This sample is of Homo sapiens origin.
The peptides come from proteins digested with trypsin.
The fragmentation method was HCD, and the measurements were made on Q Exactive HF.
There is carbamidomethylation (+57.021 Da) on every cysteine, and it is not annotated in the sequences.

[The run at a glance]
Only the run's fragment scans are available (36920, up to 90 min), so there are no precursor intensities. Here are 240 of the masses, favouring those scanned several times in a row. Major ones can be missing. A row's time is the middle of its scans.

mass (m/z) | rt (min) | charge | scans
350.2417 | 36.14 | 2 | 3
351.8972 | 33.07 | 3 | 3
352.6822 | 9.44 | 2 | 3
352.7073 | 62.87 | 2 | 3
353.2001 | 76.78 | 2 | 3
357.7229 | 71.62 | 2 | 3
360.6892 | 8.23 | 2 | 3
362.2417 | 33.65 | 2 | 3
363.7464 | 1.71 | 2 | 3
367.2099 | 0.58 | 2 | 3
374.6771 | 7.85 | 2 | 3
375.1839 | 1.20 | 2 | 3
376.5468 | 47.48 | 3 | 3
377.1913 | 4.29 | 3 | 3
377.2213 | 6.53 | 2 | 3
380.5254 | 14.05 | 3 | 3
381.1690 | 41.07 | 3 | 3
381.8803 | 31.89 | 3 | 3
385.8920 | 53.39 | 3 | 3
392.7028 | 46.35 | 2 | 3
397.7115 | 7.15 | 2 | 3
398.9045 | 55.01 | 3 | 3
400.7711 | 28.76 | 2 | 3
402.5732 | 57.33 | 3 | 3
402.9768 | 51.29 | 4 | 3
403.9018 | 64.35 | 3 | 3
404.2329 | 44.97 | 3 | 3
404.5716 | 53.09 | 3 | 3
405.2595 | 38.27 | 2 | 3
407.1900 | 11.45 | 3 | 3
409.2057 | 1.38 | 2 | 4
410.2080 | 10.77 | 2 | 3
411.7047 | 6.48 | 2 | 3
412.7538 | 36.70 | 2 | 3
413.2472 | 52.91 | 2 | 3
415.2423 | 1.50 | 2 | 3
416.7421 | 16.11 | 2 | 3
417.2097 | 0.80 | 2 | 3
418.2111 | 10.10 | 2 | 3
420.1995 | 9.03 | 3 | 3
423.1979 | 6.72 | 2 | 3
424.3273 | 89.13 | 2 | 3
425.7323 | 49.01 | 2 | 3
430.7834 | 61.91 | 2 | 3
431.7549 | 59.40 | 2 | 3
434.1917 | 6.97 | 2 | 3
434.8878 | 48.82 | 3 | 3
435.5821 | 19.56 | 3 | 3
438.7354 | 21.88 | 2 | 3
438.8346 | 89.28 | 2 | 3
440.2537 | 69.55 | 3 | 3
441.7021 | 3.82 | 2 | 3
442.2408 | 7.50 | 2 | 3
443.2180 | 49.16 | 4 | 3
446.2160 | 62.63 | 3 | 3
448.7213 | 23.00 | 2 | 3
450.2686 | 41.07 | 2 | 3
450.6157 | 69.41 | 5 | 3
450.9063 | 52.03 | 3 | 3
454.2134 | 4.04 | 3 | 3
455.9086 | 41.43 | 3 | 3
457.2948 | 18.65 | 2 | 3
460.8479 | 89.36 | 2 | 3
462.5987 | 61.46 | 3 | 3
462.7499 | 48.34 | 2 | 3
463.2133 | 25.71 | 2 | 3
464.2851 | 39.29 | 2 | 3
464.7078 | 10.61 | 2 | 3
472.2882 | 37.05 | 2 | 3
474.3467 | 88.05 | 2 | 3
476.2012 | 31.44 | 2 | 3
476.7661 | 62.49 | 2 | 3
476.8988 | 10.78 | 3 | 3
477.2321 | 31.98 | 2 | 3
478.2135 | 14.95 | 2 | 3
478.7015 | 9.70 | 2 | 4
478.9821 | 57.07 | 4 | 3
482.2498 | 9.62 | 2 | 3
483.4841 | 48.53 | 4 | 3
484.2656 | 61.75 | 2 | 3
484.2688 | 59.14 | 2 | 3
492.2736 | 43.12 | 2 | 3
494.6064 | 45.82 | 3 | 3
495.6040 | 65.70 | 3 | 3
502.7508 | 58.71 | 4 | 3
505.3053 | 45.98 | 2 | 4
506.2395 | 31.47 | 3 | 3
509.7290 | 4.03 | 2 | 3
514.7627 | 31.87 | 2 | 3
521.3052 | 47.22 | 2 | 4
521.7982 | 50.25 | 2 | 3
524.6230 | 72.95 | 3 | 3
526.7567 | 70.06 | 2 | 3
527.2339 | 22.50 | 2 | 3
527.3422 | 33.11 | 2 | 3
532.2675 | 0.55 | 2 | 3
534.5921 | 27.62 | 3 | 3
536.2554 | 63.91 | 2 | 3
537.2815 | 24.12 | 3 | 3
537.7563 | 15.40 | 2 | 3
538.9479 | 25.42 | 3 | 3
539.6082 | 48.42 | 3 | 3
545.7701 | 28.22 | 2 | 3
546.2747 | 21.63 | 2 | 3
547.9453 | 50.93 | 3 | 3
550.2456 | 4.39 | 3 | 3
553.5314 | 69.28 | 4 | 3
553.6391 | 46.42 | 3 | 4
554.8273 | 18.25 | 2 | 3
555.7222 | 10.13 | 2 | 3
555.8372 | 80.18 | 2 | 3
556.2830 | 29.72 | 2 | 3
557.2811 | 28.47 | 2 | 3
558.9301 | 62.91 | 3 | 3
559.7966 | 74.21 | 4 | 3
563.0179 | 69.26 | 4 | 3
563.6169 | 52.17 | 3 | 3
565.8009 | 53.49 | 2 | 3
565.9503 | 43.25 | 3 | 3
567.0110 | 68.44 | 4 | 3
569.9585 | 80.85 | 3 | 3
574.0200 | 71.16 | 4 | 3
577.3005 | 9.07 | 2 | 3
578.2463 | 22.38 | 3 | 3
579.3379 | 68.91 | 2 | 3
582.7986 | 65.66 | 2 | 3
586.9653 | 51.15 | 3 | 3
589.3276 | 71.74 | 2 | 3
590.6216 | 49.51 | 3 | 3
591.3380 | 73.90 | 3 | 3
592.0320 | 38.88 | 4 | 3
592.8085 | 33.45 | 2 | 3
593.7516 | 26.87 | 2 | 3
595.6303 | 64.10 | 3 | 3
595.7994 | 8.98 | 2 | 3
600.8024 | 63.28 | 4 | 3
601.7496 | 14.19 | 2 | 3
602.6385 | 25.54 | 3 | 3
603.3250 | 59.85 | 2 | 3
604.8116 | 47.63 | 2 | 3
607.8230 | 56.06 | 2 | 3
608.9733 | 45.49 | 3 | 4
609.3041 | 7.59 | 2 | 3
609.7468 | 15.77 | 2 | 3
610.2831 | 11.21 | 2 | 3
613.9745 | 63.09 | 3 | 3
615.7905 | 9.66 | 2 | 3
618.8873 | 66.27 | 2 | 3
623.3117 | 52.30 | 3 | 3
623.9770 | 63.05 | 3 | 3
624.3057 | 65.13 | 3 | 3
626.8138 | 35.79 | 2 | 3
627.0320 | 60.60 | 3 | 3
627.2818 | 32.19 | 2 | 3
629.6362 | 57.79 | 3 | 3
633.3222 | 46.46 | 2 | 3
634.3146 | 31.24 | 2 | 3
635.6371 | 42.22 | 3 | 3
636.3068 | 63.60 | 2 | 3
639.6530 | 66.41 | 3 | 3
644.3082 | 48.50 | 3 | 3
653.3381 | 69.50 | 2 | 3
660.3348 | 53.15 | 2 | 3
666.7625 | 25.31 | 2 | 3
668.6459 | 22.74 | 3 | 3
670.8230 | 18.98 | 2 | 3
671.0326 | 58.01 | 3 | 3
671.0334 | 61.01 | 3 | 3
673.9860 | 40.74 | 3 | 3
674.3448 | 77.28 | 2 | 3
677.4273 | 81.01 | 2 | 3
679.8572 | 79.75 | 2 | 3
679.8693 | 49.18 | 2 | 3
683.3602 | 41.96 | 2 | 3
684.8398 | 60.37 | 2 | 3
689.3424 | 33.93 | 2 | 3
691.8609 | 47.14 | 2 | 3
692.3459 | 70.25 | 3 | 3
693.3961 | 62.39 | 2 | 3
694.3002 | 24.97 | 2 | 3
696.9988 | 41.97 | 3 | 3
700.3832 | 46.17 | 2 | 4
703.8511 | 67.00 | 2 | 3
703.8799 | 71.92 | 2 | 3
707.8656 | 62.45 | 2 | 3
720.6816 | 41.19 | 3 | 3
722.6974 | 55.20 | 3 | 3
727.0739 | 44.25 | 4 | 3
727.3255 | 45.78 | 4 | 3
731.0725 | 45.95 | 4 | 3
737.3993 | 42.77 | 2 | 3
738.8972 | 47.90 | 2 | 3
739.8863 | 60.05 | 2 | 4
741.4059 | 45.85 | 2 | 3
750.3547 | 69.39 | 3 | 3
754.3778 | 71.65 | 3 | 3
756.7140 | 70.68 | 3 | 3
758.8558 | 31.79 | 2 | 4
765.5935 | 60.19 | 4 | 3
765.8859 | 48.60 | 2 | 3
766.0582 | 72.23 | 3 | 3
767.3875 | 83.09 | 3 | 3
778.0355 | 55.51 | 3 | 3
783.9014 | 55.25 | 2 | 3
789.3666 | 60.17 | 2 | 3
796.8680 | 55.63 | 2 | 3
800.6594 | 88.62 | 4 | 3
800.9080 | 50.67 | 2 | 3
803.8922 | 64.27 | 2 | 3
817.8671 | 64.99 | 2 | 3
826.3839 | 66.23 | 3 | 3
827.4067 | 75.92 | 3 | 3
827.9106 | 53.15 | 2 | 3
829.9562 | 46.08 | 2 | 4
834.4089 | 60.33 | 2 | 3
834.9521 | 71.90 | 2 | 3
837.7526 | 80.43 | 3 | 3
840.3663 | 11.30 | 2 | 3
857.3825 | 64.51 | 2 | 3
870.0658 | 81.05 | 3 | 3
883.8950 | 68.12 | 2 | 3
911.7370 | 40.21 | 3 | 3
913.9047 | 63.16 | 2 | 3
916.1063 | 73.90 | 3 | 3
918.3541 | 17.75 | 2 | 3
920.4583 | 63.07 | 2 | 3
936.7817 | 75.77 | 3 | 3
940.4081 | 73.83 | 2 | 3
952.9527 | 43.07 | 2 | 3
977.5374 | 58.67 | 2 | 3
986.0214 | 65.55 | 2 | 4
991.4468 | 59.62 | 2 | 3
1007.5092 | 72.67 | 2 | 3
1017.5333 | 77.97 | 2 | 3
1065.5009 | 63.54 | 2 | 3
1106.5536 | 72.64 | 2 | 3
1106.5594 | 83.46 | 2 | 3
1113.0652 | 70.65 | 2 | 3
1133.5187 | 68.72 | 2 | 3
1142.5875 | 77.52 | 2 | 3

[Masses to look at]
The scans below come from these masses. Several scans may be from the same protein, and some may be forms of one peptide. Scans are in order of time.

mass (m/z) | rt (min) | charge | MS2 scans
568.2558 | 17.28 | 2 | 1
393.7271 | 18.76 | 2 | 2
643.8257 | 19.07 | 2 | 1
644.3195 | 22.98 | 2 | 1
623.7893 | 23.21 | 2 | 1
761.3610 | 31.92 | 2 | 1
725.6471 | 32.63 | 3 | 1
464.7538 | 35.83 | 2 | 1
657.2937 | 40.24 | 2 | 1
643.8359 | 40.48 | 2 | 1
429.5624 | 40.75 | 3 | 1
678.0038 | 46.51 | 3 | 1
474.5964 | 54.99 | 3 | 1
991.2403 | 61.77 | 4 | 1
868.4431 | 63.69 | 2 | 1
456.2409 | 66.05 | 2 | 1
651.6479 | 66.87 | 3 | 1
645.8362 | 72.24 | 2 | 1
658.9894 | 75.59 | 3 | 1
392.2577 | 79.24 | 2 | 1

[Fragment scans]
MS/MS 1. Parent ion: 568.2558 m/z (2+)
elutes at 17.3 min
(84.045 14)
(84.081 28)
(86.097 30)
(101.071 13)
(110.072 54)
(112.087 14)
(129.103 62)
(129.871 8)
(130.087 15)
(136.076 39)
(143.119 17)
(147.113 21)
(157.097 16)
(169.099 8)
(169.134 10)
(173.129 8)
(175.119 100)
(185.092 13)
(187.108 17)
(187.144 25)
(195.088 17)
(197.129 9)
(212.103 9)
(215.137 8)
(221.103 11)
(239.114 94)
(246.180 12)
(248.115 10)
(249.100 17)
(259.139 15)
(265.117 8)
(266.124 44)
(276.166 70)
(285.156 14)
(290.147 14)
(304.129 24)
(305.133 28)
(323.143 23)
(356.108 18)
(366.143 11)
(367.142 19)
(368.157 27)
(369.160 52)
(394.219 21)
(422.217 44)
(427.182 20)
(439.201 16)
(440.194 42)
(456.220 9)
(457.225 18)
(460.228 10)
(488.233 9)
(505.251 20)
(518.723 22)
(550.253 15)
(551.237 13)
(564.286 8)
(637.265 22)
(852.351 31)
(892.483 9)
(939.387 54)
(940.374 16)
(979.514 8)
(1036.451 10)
Best hit: VPSSQSMEDR
Confidence in the match: secure
What each peak is: 175.119 is y1, 939.387 is y8, 852.351 is y7, 637.265 is y5, 518.723 is y9²⁺, 112.087 is imm R-NH3, 290.147 is y2, 84.045 is imm E-H2O, 101.071 is imm Q, 169.134 is a2, 1036.451 is y9, 197.129 is b2

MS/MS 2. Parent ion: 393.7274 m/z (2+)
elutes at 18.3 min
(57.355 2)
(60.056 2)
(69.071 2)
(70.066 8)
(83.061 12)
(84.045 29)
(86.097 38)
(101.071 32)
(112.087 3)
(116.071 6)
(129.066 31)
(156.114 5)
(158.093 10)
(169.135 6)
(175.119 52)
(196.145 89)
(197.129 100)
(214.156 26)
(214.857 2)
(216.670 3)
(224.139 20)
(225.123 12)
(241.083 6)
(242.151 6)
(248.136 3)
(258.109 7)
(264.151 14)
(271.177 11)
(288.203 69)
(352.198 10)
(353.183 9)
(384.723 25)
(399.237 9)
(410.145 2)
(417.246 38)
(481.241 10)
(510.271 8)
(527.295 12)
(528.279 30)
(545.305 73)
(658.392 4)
Best hit: AGLQELR
Confidence in the match: secure
What each peak is: 545.305 is y4, 288.203 is y2, 175.119 is y1, 86.097 is imm L/I, 417.246 is y3, 101.071 is a2, 129.066 is b2, 528.279 is y4-NH3, 84.045 is imm E-H2O, 214.156 is a3, 384.723 is p-H2O²⁺, 224.139 is b3-H2O, 264.151 is y4-H2O²⁺, 527.295 is y4-H2O, 271.177 is y2-NH3, 158.093 is y1-NH3, 481.241 is b5-H2O, 352.198 is b4-H2O, 399.237 is y3-H2O, 353.183 is b4-NH3, 258.109 is int(QE), 242.151 is b3, 658.392 is y5, 112.087 is imm R-NH3

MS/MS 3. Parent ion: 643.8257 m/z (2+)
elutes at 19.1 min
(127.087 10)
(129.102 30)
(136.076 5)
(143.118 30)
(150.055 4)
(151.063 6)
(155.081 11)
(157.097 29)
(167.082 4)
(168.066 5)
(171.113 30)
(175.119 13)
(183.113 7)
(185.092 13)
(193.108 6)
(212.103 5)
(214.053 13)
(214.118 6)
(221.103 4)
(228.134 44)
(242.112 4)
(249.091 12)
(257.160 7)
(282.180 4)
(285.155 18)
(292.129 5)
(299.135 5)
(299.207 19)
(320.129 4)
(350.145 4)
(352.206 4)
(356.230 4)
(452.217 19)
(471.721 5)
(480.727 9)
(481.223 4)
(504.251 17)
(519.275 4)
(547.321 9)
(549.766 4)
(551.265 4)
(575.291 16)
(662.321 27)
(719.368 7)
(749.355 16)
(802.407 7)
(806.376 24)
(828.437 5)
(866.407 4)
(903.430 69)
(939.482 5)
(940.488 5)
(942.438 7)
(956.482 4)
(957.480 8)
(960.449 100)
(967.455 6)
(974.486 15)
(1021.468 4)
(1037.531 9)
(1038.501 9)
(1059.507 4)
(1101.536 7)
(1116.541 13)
Best hit: AVGVGPGSSAGSNAR
Confidence in the match: secure
What each peak is: 960.449 is y11, 903.430 is y10, 228.134 is b3, 129.102 is int(VG-CO), 143.118 is a2, 171.113 is b2, 157.097 is int(VG), 662.321 is y7, 806.376 is y9, 452.217 is y10²⁺, 504.251 is y5, 575.291 is y6, 749.355 is y8, 175.119 is y1, 1116.541 is y13, 155.081 is int(GP), 127.087 is int(GP-CO), 480.727 is y11²⁺, 942.438 is y11-H2O, 214.118 is int(GVG), 471.721 is y11-H2O²⁺, 299.135 is int(GPGS), 212.103 is int(GPG), 242.112 is int(PGS), 549.766 is y13-H2O²⁺, 1059.507 is y12

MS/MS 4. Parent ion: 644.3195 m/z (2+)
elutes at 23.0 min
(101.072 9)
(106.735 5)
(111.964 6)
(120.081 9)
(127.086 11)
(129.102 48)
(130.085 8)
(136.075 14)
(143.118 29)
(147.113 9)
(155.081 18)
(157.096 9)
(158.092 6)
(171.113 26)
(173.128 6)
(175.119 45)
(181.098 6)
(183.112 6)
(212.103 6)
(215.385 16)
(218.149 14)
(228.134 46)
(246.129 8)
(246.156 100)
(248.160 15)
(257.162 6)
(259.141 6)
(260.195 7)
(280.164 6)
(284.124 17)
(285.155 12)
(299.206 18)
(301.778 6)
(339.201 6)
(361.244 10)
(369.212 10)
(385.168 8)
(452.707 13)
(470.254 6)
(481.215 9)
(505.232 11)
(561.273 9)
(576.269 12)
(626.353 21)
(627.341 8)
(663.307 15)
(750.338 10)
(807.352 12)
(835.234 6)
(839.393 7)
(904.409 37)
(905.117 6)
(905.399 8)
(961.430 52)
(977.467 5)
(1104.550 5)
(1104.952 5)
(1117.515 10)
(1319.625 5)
Compared with scan 3, the neutral mass is about 0.99 Da heavier. The peaks in common include that scan's b2, b3 and y1. Shifted by that mass: scan 3's y5 to 505.232, y6 to 576.269, y7 to 663.307, y8 to 750.338, y9 to 807.352.
Best hit: AVGVGPGSSAGSN(+0.98)AR
Confidence in the match: secure
What each peak is: 246.156 is y2, 961.430 is y11, 129.102 is int(VG-CO), 228.134 is b3, 175.119 is y1, 904.409 is y10, 143.118 is a2, 171.113 is b2, 155.081 is int(GP), 663.307 is y7, 452.707 is y10²⁺, 576.269 is y6, 807.352 is y9, 505.232 is y5, 127.086 is int(GP-CO), 750.338 is y8, 1117.515 is y13, 481.215 is y11²⁺, 157.096 is int(VG), 158.092 is y1-NH3, 212.103 is int(GPG)

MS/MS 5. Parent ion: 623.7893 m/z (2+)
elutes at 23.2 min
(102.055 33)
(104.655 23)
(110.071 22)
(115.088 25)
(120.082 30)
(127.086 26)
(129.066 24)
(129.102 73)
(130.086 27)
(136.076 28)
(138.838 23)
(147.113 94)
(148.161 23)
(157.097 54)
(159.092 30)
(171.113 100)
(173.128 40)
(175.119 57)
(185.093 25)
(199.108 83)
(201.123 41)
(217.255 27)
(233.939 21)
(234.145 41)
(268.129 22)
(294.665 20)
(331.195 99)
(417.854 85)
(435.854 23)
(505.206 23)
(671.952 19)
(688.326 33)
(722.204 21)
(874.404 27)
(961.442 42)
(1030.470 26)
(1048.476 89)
Best hit: TPSSWNENPSK
Confidence in the match: secure
What each peak is: 171.113 is a2, 331.195 is y3, 147.113 is y1, 1048.476 is y9, 199.108 is b2, 129.102 is y1-H2O, 157.097 is int(PS-CO), 961.442 is y8, 234.145 is y2, 102.055 is imm E, 688.326 is y6, 159.092 is imm W, 130.086 is y1-NH3, 874.404 is y7, 1030.470 is y9-H2O, 185.093 is int(PS), 268.129 is b3-H2O

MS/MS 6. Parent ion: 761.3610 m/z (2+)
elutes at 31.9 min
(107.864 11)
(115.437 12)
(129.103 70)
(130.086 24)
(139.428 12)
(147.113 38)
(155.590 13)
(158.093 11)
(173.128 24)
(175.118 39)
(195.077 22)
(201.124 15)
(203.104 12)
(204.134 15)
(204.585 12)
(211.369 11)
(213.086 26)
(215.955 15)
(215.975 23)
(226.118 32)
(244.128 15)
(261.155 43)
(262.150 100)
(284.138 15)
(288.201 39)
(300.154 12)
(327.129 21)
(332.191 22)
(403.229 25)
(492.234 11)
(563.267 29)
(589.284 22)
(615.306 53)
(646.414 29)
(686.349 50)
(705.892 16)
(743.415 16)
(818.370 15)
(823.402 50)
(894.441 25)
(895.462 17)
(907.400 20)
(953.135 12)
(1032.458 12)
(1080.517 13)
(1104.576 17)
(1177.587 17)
Best hit: ETNPWAHAPDAANK
Confidence in the match: secure
What each peak is: 129.103 is y1-H2O, 615.306 is y6, 823.402 is y8, 686.349 is y7, 261.155 is y2, 147.113 is y1, 563.267 is int(PWAHA), 213.086 is b2-H2O, 403.229 is y4, 894.441 is y9, 130.086 is y1-NH3, 332.191 is y3, 589.284 is y11²⁺, 327.129 is b3-H2O, 907.400 is b8, 244.128 is y2-NH3, 284.138 is int(PW), 1080.517 is y10, 203.104 is a2, 492.234 is int(PWAH)

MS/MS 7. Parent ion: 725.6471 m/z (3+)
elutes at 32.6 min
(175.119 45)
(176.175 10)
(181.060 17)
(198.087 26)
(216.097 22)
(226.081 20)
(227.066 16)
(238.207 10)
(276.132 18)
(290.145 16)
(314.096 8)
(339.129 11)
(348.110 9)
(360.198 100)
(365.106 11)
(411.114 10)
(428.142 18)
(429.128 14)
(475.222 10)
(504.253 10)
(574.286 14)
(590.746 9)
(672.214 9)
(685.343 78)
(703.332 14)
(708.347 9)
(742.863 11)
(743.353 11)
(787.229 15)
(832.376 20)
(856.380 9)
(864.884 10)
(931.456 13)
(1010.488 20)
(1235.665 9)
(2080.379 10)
Best hit: QDSDEDDGPQRVEEVDQGR picked at isotope +1
Confidence in the match: secure
What each peak is: 360.198 is y3, 685.343 is y12²⁺, 175.119 is y1, 216.097 is a2, 226.081 is b2-H2O, 832.376 is y7, 428.142 is b4-H2O, 227.066 is b2-NH3, 787.229 is b7-H2O, 703.332 is y6, 429.128 is b4-NH3, 574.286 is y5, 931.456 is y8, 742.863 is y13²⁺, 864.884 is y15²⁺, 475.222 is y4, 856.380 is y15-NH3²⁺, 672.214 is b6-H2O, 314.096 is b3-NH3

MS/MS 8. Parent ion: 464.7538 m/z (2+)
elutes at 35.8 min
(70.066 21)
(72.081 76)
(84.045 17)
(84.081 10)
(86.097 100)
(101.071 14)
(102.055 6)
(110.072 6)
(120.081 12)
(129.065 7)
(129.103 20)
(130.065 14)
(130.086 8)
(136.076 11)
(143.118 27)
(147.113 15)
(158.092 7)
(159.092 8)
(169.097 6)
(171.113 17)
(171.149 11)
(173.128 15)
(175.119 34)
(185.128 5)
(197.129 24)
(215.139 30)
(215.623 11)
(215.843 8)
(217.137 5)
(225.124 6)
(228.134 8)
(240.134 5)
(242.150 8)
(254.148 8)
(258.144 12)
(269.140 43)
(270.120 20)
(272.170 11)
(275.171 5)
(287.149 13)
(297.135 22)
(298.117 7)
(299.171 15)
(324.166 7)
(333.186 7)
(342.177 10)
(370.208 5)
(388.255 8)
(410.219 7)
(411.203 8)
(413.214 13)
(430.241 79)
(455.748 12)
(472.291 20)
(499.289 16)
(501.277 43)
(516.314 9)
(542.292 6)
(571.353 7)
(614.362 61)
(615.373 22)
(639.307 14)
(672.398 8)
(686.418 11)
Best hit: QWLAPASR
Confidence in the match: secure
What each peak is: 86.097 is imm L/I, 430.241 is y4, 614.362 is y6, 501.277 is y5, 175.119 is y1, 297.135 is b2-H2O, 70.066 is imm P, 84.045 is imm Q-NH3, 299.171 is y6-NH3²⁺, 101.071 is a1, 287.149 is a2, 413.214 is y4-NH3, 455.748 is p-H2O²⁺, 215.623 is y4²⁺, 159.092 is imm W, 411.203 is b3-NH3, 298.117 is b2-NH3, 158.092 is y1-NH3, 410.219 is b3-H2O, 333.186 is y3, 169.097 is int(AP), 240.134 is int(APA), 185.128 is int(LA)

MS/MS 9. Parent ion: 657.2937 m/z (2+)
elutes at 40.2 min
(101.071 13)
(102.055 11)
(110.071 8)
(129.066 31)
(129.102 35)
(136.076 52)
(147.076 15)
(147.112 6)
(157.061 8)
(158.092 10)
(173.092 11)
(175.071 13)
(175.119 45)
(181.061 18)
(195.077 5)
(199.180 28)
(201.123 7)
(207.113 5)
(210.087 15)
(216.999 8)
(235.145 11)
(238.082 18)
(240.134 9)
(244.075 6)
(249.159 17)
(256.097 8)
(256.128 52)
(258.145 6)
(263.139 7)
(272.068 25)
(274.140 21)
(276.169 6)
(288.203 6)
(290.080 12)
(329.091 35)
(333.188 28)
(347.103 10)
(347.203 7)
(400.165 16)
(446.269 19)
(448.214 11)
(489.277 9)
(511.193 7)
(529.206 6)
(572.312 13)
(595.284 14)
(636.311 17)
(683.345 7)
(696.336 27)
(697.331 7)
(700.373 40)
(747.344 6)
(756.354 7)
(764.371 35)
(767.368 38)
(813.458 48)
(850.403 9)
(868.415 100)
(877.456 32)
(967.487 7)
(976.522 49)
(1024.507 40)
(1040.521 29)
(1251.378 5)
Best hit: ECGVTATFDASR
Confidence in the match: secure
What each peak is: 868.415 is y8, 256.128 is int(TAT-H2O), 175.119 is y1, 1024.507 is y10, 767.368 is y7, 329.091 is b3-H2O, 333.188 is y3, 696.336 is y6, 272.068 is b2-H2O, 274.140 is int(TAT), 595.284 is y5, 290.080 is b2, 448.214 is y4, 102.055 is a1, 347.103 is b3, 158.092 is y1-NH3, 850.403 is y8-H2O, 240.134 is int(GVT-H2O), 967.487 is y9, 258.145 is int(GVT), 529.206 is b5-H2O

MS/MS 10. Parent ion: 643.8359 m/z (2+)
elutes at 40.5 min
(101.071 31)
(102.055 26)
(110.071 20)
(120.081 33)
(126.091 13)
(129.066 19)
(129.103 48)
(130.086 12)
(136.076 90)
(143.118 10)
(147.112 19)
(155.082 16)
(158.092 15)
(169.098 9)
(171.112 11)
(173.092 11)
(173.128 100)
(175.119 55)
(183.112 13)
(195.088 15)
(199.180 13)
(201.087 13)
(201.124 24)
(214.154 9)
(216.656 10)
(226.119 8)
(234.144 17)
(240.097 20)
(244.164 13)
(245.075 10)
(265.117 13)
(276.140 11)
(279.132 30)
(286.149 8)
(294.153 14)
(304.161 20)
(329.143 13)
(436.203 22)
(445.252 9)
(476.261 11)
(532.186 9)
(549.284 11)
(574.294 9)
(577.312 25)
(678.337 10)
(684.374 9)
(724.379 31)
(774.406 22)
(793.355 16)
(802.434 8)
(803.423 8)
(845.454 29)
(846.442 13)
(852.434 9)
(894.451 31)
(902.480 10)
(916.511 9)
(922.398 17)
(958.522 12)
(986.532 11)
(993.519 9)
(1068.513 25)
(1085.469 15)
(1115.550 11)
Best hit: AEQLASLEAAQR
Confidence in the match: secure
What each peak is: 175.119 is y1, 101.071 is imm Q, 845.454 is y8, 102.055 is imm E, 774.406 is y7, 158.092 is y1-NH3, 201.087 is b2, 329.143 is b3, 958.522 is y9, 173.092 is a2, 445.252 is y4, 574.294 is y5, 286.149 is y2-NH3

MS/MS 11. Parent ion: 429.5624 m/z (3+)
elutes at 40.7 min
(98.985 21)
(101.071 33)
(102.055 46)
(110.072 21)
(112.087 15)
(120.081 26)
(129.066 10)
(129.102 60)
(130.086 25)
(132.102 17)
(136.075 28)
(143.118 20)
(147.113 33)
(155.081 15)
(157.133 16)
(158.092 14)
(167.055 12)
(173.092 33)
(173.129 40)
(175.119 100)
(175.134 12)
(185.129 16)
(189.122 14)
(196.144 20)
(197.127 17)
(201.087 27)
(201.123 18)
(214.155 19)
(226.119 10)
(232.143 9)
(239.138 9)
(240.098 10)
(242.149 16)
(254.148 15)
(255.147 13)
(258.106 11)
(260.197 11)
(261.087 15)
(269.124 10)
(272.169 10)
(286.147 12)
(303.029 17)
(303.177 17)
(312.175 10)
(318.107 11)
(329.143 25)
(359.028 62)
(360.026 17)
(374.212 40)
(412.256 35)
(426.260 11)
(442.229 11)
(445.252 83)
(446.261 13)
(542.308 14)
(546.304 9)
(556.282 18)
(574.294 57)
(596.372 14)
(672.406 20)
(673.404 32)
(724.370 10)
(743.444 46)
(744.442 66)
Same neutral mass as scan 10, at another charge and at about the same time. Recurring here: scan 10's b2, b3, y1, y4 and y5.
Best hit: AEQLASLEAAQR
Confidence in the match: secure
What each peak is: 175.119 is y1, 445.252 is y4, 574.294 is y5, 102.055 is imm E, 374.212 is y3, 173.092 is a2, 101.071 is imm Q, 201.087 is b2, 329.143 is b3, 556.282 is y5-H2O, 303.177 is y2, 112.087 is imm R-NH3, 158.092 is y1-NH3, 286.147 is y2-NH3, 442.229 is b4

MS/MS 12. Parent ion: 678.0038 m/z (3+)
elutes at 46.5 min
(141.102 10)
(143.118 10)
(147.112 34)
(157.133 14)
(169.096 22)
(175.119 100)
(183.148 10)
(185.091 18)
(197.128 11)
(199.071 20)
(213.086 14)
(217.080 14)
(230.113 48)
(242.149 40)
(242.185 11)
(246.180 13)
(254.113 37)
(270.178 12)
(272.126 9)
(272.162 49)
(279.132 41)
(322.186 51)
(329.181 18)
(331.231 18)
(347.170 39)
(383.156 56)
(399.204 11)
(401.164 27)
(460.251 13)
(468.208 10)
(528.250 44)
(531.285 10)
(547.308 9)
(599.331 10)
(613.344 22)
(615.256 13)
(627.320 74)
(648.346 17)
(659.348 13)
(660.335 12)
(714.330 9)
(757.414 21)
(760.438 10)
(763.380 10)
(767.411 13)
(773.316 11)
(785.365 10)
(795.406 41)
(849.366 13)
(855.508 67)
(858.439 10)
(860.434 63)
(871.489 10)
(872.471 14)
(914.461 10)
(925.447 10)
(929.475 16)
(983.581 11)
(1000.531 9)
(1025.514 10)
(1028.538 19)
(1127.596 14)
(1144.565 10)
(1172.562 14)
Best hit: NRQEVPAFTEPDTTAEVK
Confidence in the match: secure
What each peak is: 627.320 is b5, 860.434 is y8, 528.250 is b4, 795.406 is b7, 147.112 is y1, 648.346 is y6, 1172.562 is b10, 615.256 is int(PDTTAE), 246.180 is y2, 767.411 is a7, 399.204 is b3, 925.447 is b8-NH3, 763.380 is y7, 785.365 is b14-NH3²⁺, 1025.514 is b9-H2O, 1144.565 is a10, 547.308 is y5
Probable second peptide in the scan: TQVVAGTNYYIK/2 at m/z 678.86, with 230.113 is b2, 329.181 is b3, 858.439 is y7, 929.475 is y8, 1028.538 is y9

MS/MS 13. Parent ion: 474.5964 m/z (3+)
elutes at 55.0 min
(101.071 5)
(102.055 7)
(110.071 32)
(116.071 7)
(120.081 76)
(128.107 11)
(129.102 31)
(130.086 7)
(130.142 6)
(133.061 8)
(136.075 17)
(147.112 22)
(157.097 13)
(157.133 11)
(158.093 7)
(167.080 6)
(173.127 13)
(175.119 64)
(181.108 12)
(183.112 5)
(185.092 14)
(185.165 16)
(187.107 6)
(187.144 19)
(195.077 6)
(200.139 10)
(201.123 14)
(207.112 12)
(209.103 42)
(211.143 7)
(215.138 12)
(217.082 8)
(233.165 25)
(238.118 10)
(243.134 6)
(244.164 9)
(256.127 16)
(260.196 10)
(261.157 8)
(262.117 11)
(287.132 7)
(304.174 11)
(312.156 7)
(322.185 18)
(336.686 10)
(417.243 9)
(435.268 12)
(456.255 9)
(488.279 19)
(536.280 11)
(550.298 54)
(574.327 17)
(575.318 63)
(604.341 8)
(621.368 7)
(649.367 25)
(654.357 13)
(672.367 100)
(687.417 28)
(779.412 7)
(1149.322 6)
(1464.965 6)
Best hit: HALLDVTPSAIER
Confidence in the match: secure
What each peak is: 672.367 is y6, 175.119 is y1, 575.318 is y5, 550.298 is b5, 209.103 is b2, 110.071 is imm H, 649.367 is b6, 488.279 is y4, 322.185 is b3, 256.127 is int(PSA), 201.123 is int(VT), 185.092 is int(PS), 157.097 is int(PS-CO), 173.127 is int(VT-CO), 654.357 is y6-H2O, 435.268 is b4, 181.108 is a2, 215.138 is int(IE-CO), 304.174 is b3-H2O, 238.118 is int(PSA-H2O), 336.686 is y6²⁺, 417.243 is y3, 621.368 is a6, 102.055 is imm E, 287.132 is y2-NH3, 158.093 is y1-NH3, 167.080 is int(PS-H2O), 243.134 is int(IE), 183.112 is int(VT-H2O)

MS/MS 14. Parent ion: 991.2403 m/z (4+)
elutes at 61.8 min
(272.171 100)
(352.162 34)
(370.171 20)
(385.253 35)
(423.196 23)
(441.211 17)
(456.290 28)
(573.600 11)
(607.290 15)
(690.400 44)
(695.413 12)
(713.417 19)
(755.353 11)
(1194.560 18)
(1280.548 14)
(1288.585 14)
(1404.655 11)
Best hit: IVVGSSVAPGNTAPSPSSPTSPTSDATTSLEM(+15.99)NNPHAIPR picked at isotope +1
Confidence in the match: uncertain
What each peak is: 272.171 is y2, 690.400 is y6, 385.253 is y3, 456.290 is b5, 370.171 is int(PGNT), 713.417 is b8, 1194.560 is y10, 441.211 is int(PGNTA), 695.413 is b8-H2O, 1404.655 is y27²⁺

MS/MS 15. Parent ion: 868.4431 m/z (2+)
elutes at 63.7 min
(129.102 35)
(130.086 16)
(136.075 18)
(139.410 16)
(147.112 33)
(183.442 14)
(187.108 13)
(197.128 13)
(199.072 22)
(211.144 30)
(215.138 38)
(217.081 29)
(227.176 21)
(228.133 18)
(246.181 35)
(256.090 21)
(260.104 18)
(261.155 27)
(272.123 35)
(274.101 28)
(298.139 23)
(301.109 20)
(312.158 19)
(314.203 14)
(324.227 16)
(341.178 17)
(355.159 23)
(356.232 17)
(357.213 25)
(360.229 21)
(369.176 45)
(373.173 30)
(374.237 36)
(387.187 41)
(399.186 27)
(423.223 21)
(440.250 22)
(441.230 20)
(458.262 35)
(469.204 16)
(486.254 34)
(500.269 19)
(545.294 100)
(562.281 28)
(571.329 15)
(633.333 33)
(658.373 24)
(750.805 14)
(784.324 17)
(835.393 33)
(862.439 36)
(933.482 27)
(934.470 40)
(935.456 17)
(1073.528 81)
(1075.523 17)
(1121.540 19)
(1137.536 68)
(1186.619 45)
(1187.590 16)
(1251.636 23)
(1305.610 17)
Best hit: VGDTLLGM(+15.99)ATQCVQVK
Confidence in the match: secure
What each peak is: 1137.536 is y10, 1186.619 is y11-CH4SO, 387.187 is int(GDTL), 374.237 is y3, 862.439 is y7, 246.181 is y2, 129.102 is a2, 458.262 is a5, 272.123 is b3, 486.254 is b5, 633.333 is y5, 147.112 is y1, 373.173 is b4, 274.101 is int(GDT), 933.482 is y8, 357.213 is y3-NH3, 355.159 is b4-H2O, 256.090 is int(GDT-H2O), 130.086 is y1-NH3

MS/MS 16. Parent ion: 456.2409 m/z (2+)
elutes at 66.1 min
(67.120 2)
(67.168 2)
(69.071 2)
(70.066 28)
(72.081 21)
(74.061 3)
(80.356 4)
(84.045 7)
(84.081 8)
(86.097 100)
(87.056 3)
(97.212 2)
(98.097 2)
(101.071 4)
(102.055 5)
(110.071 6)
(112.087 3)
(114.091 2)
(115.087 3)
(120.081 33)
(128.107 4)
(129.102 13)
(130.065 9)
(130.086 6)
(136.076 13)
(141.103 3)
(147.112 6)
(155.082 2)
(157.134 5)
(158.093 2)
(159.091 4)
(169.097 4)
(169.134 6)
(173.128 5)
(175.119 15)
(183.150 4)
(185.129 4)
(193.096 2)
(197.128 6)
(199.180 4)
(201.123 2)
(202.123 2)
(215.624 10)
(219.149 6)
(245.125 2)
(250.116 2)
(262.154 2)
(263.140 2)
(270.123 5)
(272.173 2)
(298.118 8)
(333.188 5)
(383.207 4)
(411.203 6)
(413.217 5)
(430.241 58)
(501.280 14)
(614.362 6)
Compared with scan 8, the neutral mass is about 17.03 Da lighter. Shared peaks include scan 8's y1, y3, y4, y4²⁺, y5 and y6.
Best hit: (-17.03)-QWLAPASR
Confidence in the match: secure
What each peak is: 86.097 is imm L/I, 430.241 is y4, 70.066 is imm P, 175.119 is y1, 501.280 is y5, 215.624 is y4²⁺, 298.118 is b2, 84.045 is a1, 411.203 is b3, 614.362 is y6, 333.188 is y3, 270.123 is a2, 157.134 is int(LA-CO), 413.217 is y4-NH3, 383.207 is a3, 169.097 is int(AP), 159.091 is imm W, 101.071 is imm Q, 185.129 is int(LA), 141.103 is int(AP-CO), 112.087 is imm R-NH3, 245.125 is y2-NH3, 262.154 is y2, 158.093 is y1-NH3

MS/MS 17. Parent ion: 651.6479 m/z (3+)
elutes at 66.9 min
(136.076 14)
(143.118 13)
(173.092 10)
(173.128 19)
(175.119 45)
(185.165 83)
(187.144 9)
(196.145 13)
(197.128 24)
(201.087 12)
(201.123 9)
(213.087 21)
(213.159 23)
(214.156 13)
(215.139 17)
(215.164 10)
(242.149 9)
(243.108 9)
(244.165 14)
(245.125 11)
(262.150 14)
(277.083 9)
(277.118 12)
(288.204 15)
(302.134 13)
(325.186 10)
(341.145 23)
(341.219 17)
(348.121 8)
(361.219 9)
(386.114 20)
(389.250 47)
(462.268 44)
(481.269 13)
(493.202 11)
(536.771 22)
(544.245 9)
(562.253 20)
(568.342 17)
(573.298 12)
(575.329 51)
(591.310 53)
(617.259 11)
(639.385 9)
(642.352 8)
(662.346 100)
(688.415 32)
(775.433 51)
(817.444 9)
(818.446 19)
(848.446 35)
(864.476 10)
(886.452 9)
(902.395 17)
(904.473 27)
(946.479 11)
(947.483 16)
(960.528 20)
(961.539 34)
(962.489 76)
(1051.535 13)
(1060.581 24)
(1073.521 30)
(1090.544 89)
Best hit: LTAEM(+15.99)PDQFEIAETVSR
Confidence in the match: secure
What each peak is: 662.346 is y6, 591.310 is y5, 775.433 is y7, 175.119 is y1, 462.268 is y4, 904.473 is y8, 197.128 is b2-H2O, 341.145 is int(PDQ), 562.253 is b5, 902.395 is b8, 215.139 is b2, 262.150 is y2, 1051.535 is y9, 302.134 is int(TAE), 573.298 is y5-H2O, 245.125 is y2-NH3, 617.259 is int(PDQFE), 361.219 is y3, 187.144 is a2, 544.245 is b5-H2O, 348.121 is int(AEM(+15.99))
Probable second peptide in the scan: LVQNCLWTLR/2 at m/z 651.85, with 213.159 is b2, 288.204 is y2, 341.219 is b3, 389.250 is y3, 575.329 is y4, 688.415 is y5, 848.446 is y6, 962.489 is y7, 1090.544 is y8

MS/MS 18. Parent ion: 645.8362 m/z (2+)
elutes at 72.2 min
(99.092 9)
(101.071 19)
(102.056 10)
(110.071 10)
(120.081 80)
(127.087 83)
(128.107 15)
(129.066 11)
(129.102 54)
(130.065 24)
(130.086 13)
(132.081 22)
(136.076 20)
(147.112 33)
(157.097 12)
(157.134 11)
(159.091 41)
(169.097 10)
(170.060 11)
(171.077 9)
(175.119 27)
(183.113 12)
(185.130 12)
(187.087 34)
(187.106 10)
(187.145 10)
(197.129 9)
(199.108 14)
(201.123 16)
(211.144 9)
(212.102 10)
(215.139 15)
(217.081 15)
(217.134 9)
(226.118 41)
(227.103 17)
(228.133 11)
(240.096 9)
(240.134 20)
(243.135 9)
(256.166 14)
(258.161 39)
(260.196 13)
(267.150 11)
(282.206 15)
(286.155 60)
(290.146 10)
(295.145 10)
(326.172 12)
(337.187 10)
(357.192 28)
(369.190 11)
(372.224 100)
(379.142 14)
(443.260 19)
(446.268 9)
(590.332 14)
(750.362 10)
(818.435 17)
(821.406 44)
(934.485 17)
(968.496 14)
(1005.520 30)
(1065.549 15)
Best hit: VWAIACFAPQK
Confidence in the match: secure
What each peak is: 372.224 is y3, 120.081 is imm F, 286.155 is b2, 129.102 is y1-H2O, 821.406 is y7, 159.091 is imm W, 258.161 is a2, 147.112 is y1, 1005.520 is y9, 357.192 is b3, 443.260 is y4, 101.071 is imm Q, 934.485 is y8, 379.142 is int(ACF), 256.166 is int(AIA), 590.332 is y5, 130.086 is y1-NH3, 750.362 is y6

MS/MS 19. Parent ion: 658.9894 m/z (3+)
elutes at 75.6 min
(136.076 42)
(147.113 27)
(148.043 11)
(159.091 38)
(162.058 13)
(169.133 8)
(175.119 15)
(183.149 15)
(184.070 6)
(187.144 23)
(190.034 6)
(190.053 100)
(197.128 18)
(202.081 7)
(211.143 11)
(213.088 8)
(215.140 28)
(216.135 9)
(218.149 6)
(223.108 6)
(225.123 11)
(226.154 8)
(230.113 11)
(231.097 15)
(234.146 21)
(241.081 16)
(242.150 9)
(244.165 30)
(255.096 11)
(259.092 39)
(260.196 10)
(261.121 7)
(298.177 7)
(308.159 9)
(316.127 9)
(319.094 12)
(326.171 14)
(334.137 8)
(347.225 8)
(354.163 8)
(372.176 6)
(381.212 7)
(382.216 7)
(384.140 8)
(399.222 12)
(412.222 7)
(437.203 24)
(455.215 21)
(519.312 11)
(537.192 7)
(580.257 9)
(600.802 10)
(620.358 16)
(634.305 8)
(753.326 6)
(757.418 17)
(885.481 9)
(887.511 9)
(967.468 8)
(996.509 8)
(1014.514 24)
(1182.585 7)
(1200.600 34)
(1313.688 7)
Best hit: (+42.01)-M(+15.99)EELTIWEQHTATLSK
Confidence in the match: secure
What each peak is: 190.053 is b1, 159.091 is imm W, 1200.600 is y10, 147.113 is y1, 1014.514 is y9, 234.146 is y2, 757.418 is y7, 620.358 is y6, 162.058 is a1, 319.094 is b2, 255.096 is b2-CH4SO, 519.312 is y5, 600.802 is y10²⁺, 216.135 is y2-H2O, 885.481 is y8, 354.163 is int(EEL-H2O), 996.509 is y9-H2O, 347.225 is y3, 384.140 is b3-CH4SO, 1313.688 is y11, 1182.585 is y10-H2O, 372.176 is int(EEL)

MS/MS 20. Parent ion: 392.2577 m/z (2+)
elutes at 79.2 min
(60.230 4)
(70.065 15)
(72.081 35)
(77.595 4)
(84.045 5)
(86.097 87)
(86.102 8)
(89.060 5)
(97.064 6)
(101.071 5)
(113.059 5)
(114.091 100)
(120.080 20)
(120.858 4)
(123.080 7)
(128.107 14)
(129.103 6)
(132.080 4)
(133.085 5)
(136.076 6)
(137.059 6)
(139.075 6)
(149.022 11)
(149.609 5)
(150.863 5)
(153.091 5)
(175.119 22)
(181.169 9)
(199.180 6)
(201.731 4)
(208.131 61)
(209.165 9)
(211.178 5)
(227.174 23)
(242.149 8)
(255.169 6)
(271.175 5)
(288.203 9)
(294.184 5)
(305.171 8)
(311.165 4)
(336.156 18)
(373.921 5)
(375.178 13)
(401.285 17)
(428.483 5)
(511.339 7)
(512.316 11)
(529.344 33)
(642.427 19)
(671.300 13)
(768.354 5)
Best hit: (+42.01)-VLAGLIR
Confidence in the match: uncertain
Other possibilities: (+42.01)-VLAGILR [uncertain]
The sequence fits with Ile and with Leu.
What each peak is (top candidate): 114.091 is a1, 86.097 is imm L/I, 72.081 is imm V, 529.344 is y5, 227.174 is a2, 175.119 is y1, 642.427 is y6, 401.285 is y3, 512.316 is y5-NH3, 288.203 is y2, 242.149 is int(LAG), 255.169 is b2, 271.175 is y2-NH3

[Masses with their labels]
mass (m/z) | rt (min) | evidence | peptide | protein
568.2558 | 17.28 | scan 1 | VPSSQSMEDR | TJP3
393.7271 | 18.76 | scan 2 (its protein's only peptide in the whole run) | AGLQELR | NDRG4 (or a close relative) (rests on one peptide)
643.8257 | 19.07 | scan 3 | AVGVGPGSSAGSNAR | TJP3
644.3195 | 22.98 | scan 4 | AVGVGPGSSAGSN(+0.98)AR | TJP3
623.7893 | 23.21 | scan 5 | TPSSWNENPSK | TNRC6B
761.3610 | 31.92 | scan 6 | ETNPWAHAPDAANK | NUMB
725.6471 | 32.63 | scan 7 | QDSDEDDGPQRVEEVDQGR picked at isotope +1 | TJP3
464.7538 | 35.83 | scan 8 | QWLAPASR | TJP3
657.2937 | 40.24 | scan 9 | ECGVTATFDASR | NUMB
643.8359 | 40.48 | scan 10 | AEQLASLEAAQR | TJP3
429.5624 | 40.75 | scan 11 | AEQLASLEAAQR | TJP3
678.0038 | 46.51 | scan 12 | NRQEVPAFTEPDTTAEVK | TRIP4
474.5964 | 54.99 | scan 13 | HALLDVTPSAIER | TJP3
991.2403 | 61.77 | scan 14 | IVVGSSVAPGNTAPSPSSPTSPTSDATTSLEM(+15.99)NNPHAIPR picked at isotope +1 (uncertain) | NUMB, if the peptide is right
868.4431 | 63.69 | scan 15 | VGDTLLGM(+15.99)ATQCVQVK | AGO1 (or a close relative)
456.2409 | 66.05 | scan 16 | (-17.03)-QWLAPASR | TJP3
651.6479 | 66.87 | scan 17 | LTAEM(+15.99)PDQFEIAETVSR | TJP3
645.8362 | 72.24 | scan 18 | VWAIACFAPQK | AGO1
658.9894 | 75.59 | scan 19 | (+42.01)-M(+15.99)EELTIWEQHTATLSK | TJP3
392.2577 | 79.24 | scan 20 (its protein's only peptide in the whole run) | (+42.01)-VLAGLIR (I or L uncertain) | RTTN (or a close relative) (rests on one peptide)

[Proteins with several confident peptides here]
- Scans 1, 3, 4, 7, 8, 10, 11, 13, 16, 17 and 19: 8 peptides of Tight junction protein ZO-3 (TJP3, O95049). These scans cover residues 1-16, 110-128, 366-375, 545-571, 635-651, 673-685 and 711-718 of its 919 residues.
- Scans 6 and 9: 2 peptides of Protein numb homolog (NUMB, P49757). These scans cover residues 175-186 and 393-406 of its 651 residues. Scan 14 may belong here too.
- Scans 15 and 18: 2 peptides of Protein argonaute-1 (AGO1, Q9UL18). These scans cover residues 448-458 and 533-548 of its 857 residues. 1 of the peptides could also come from a close relative.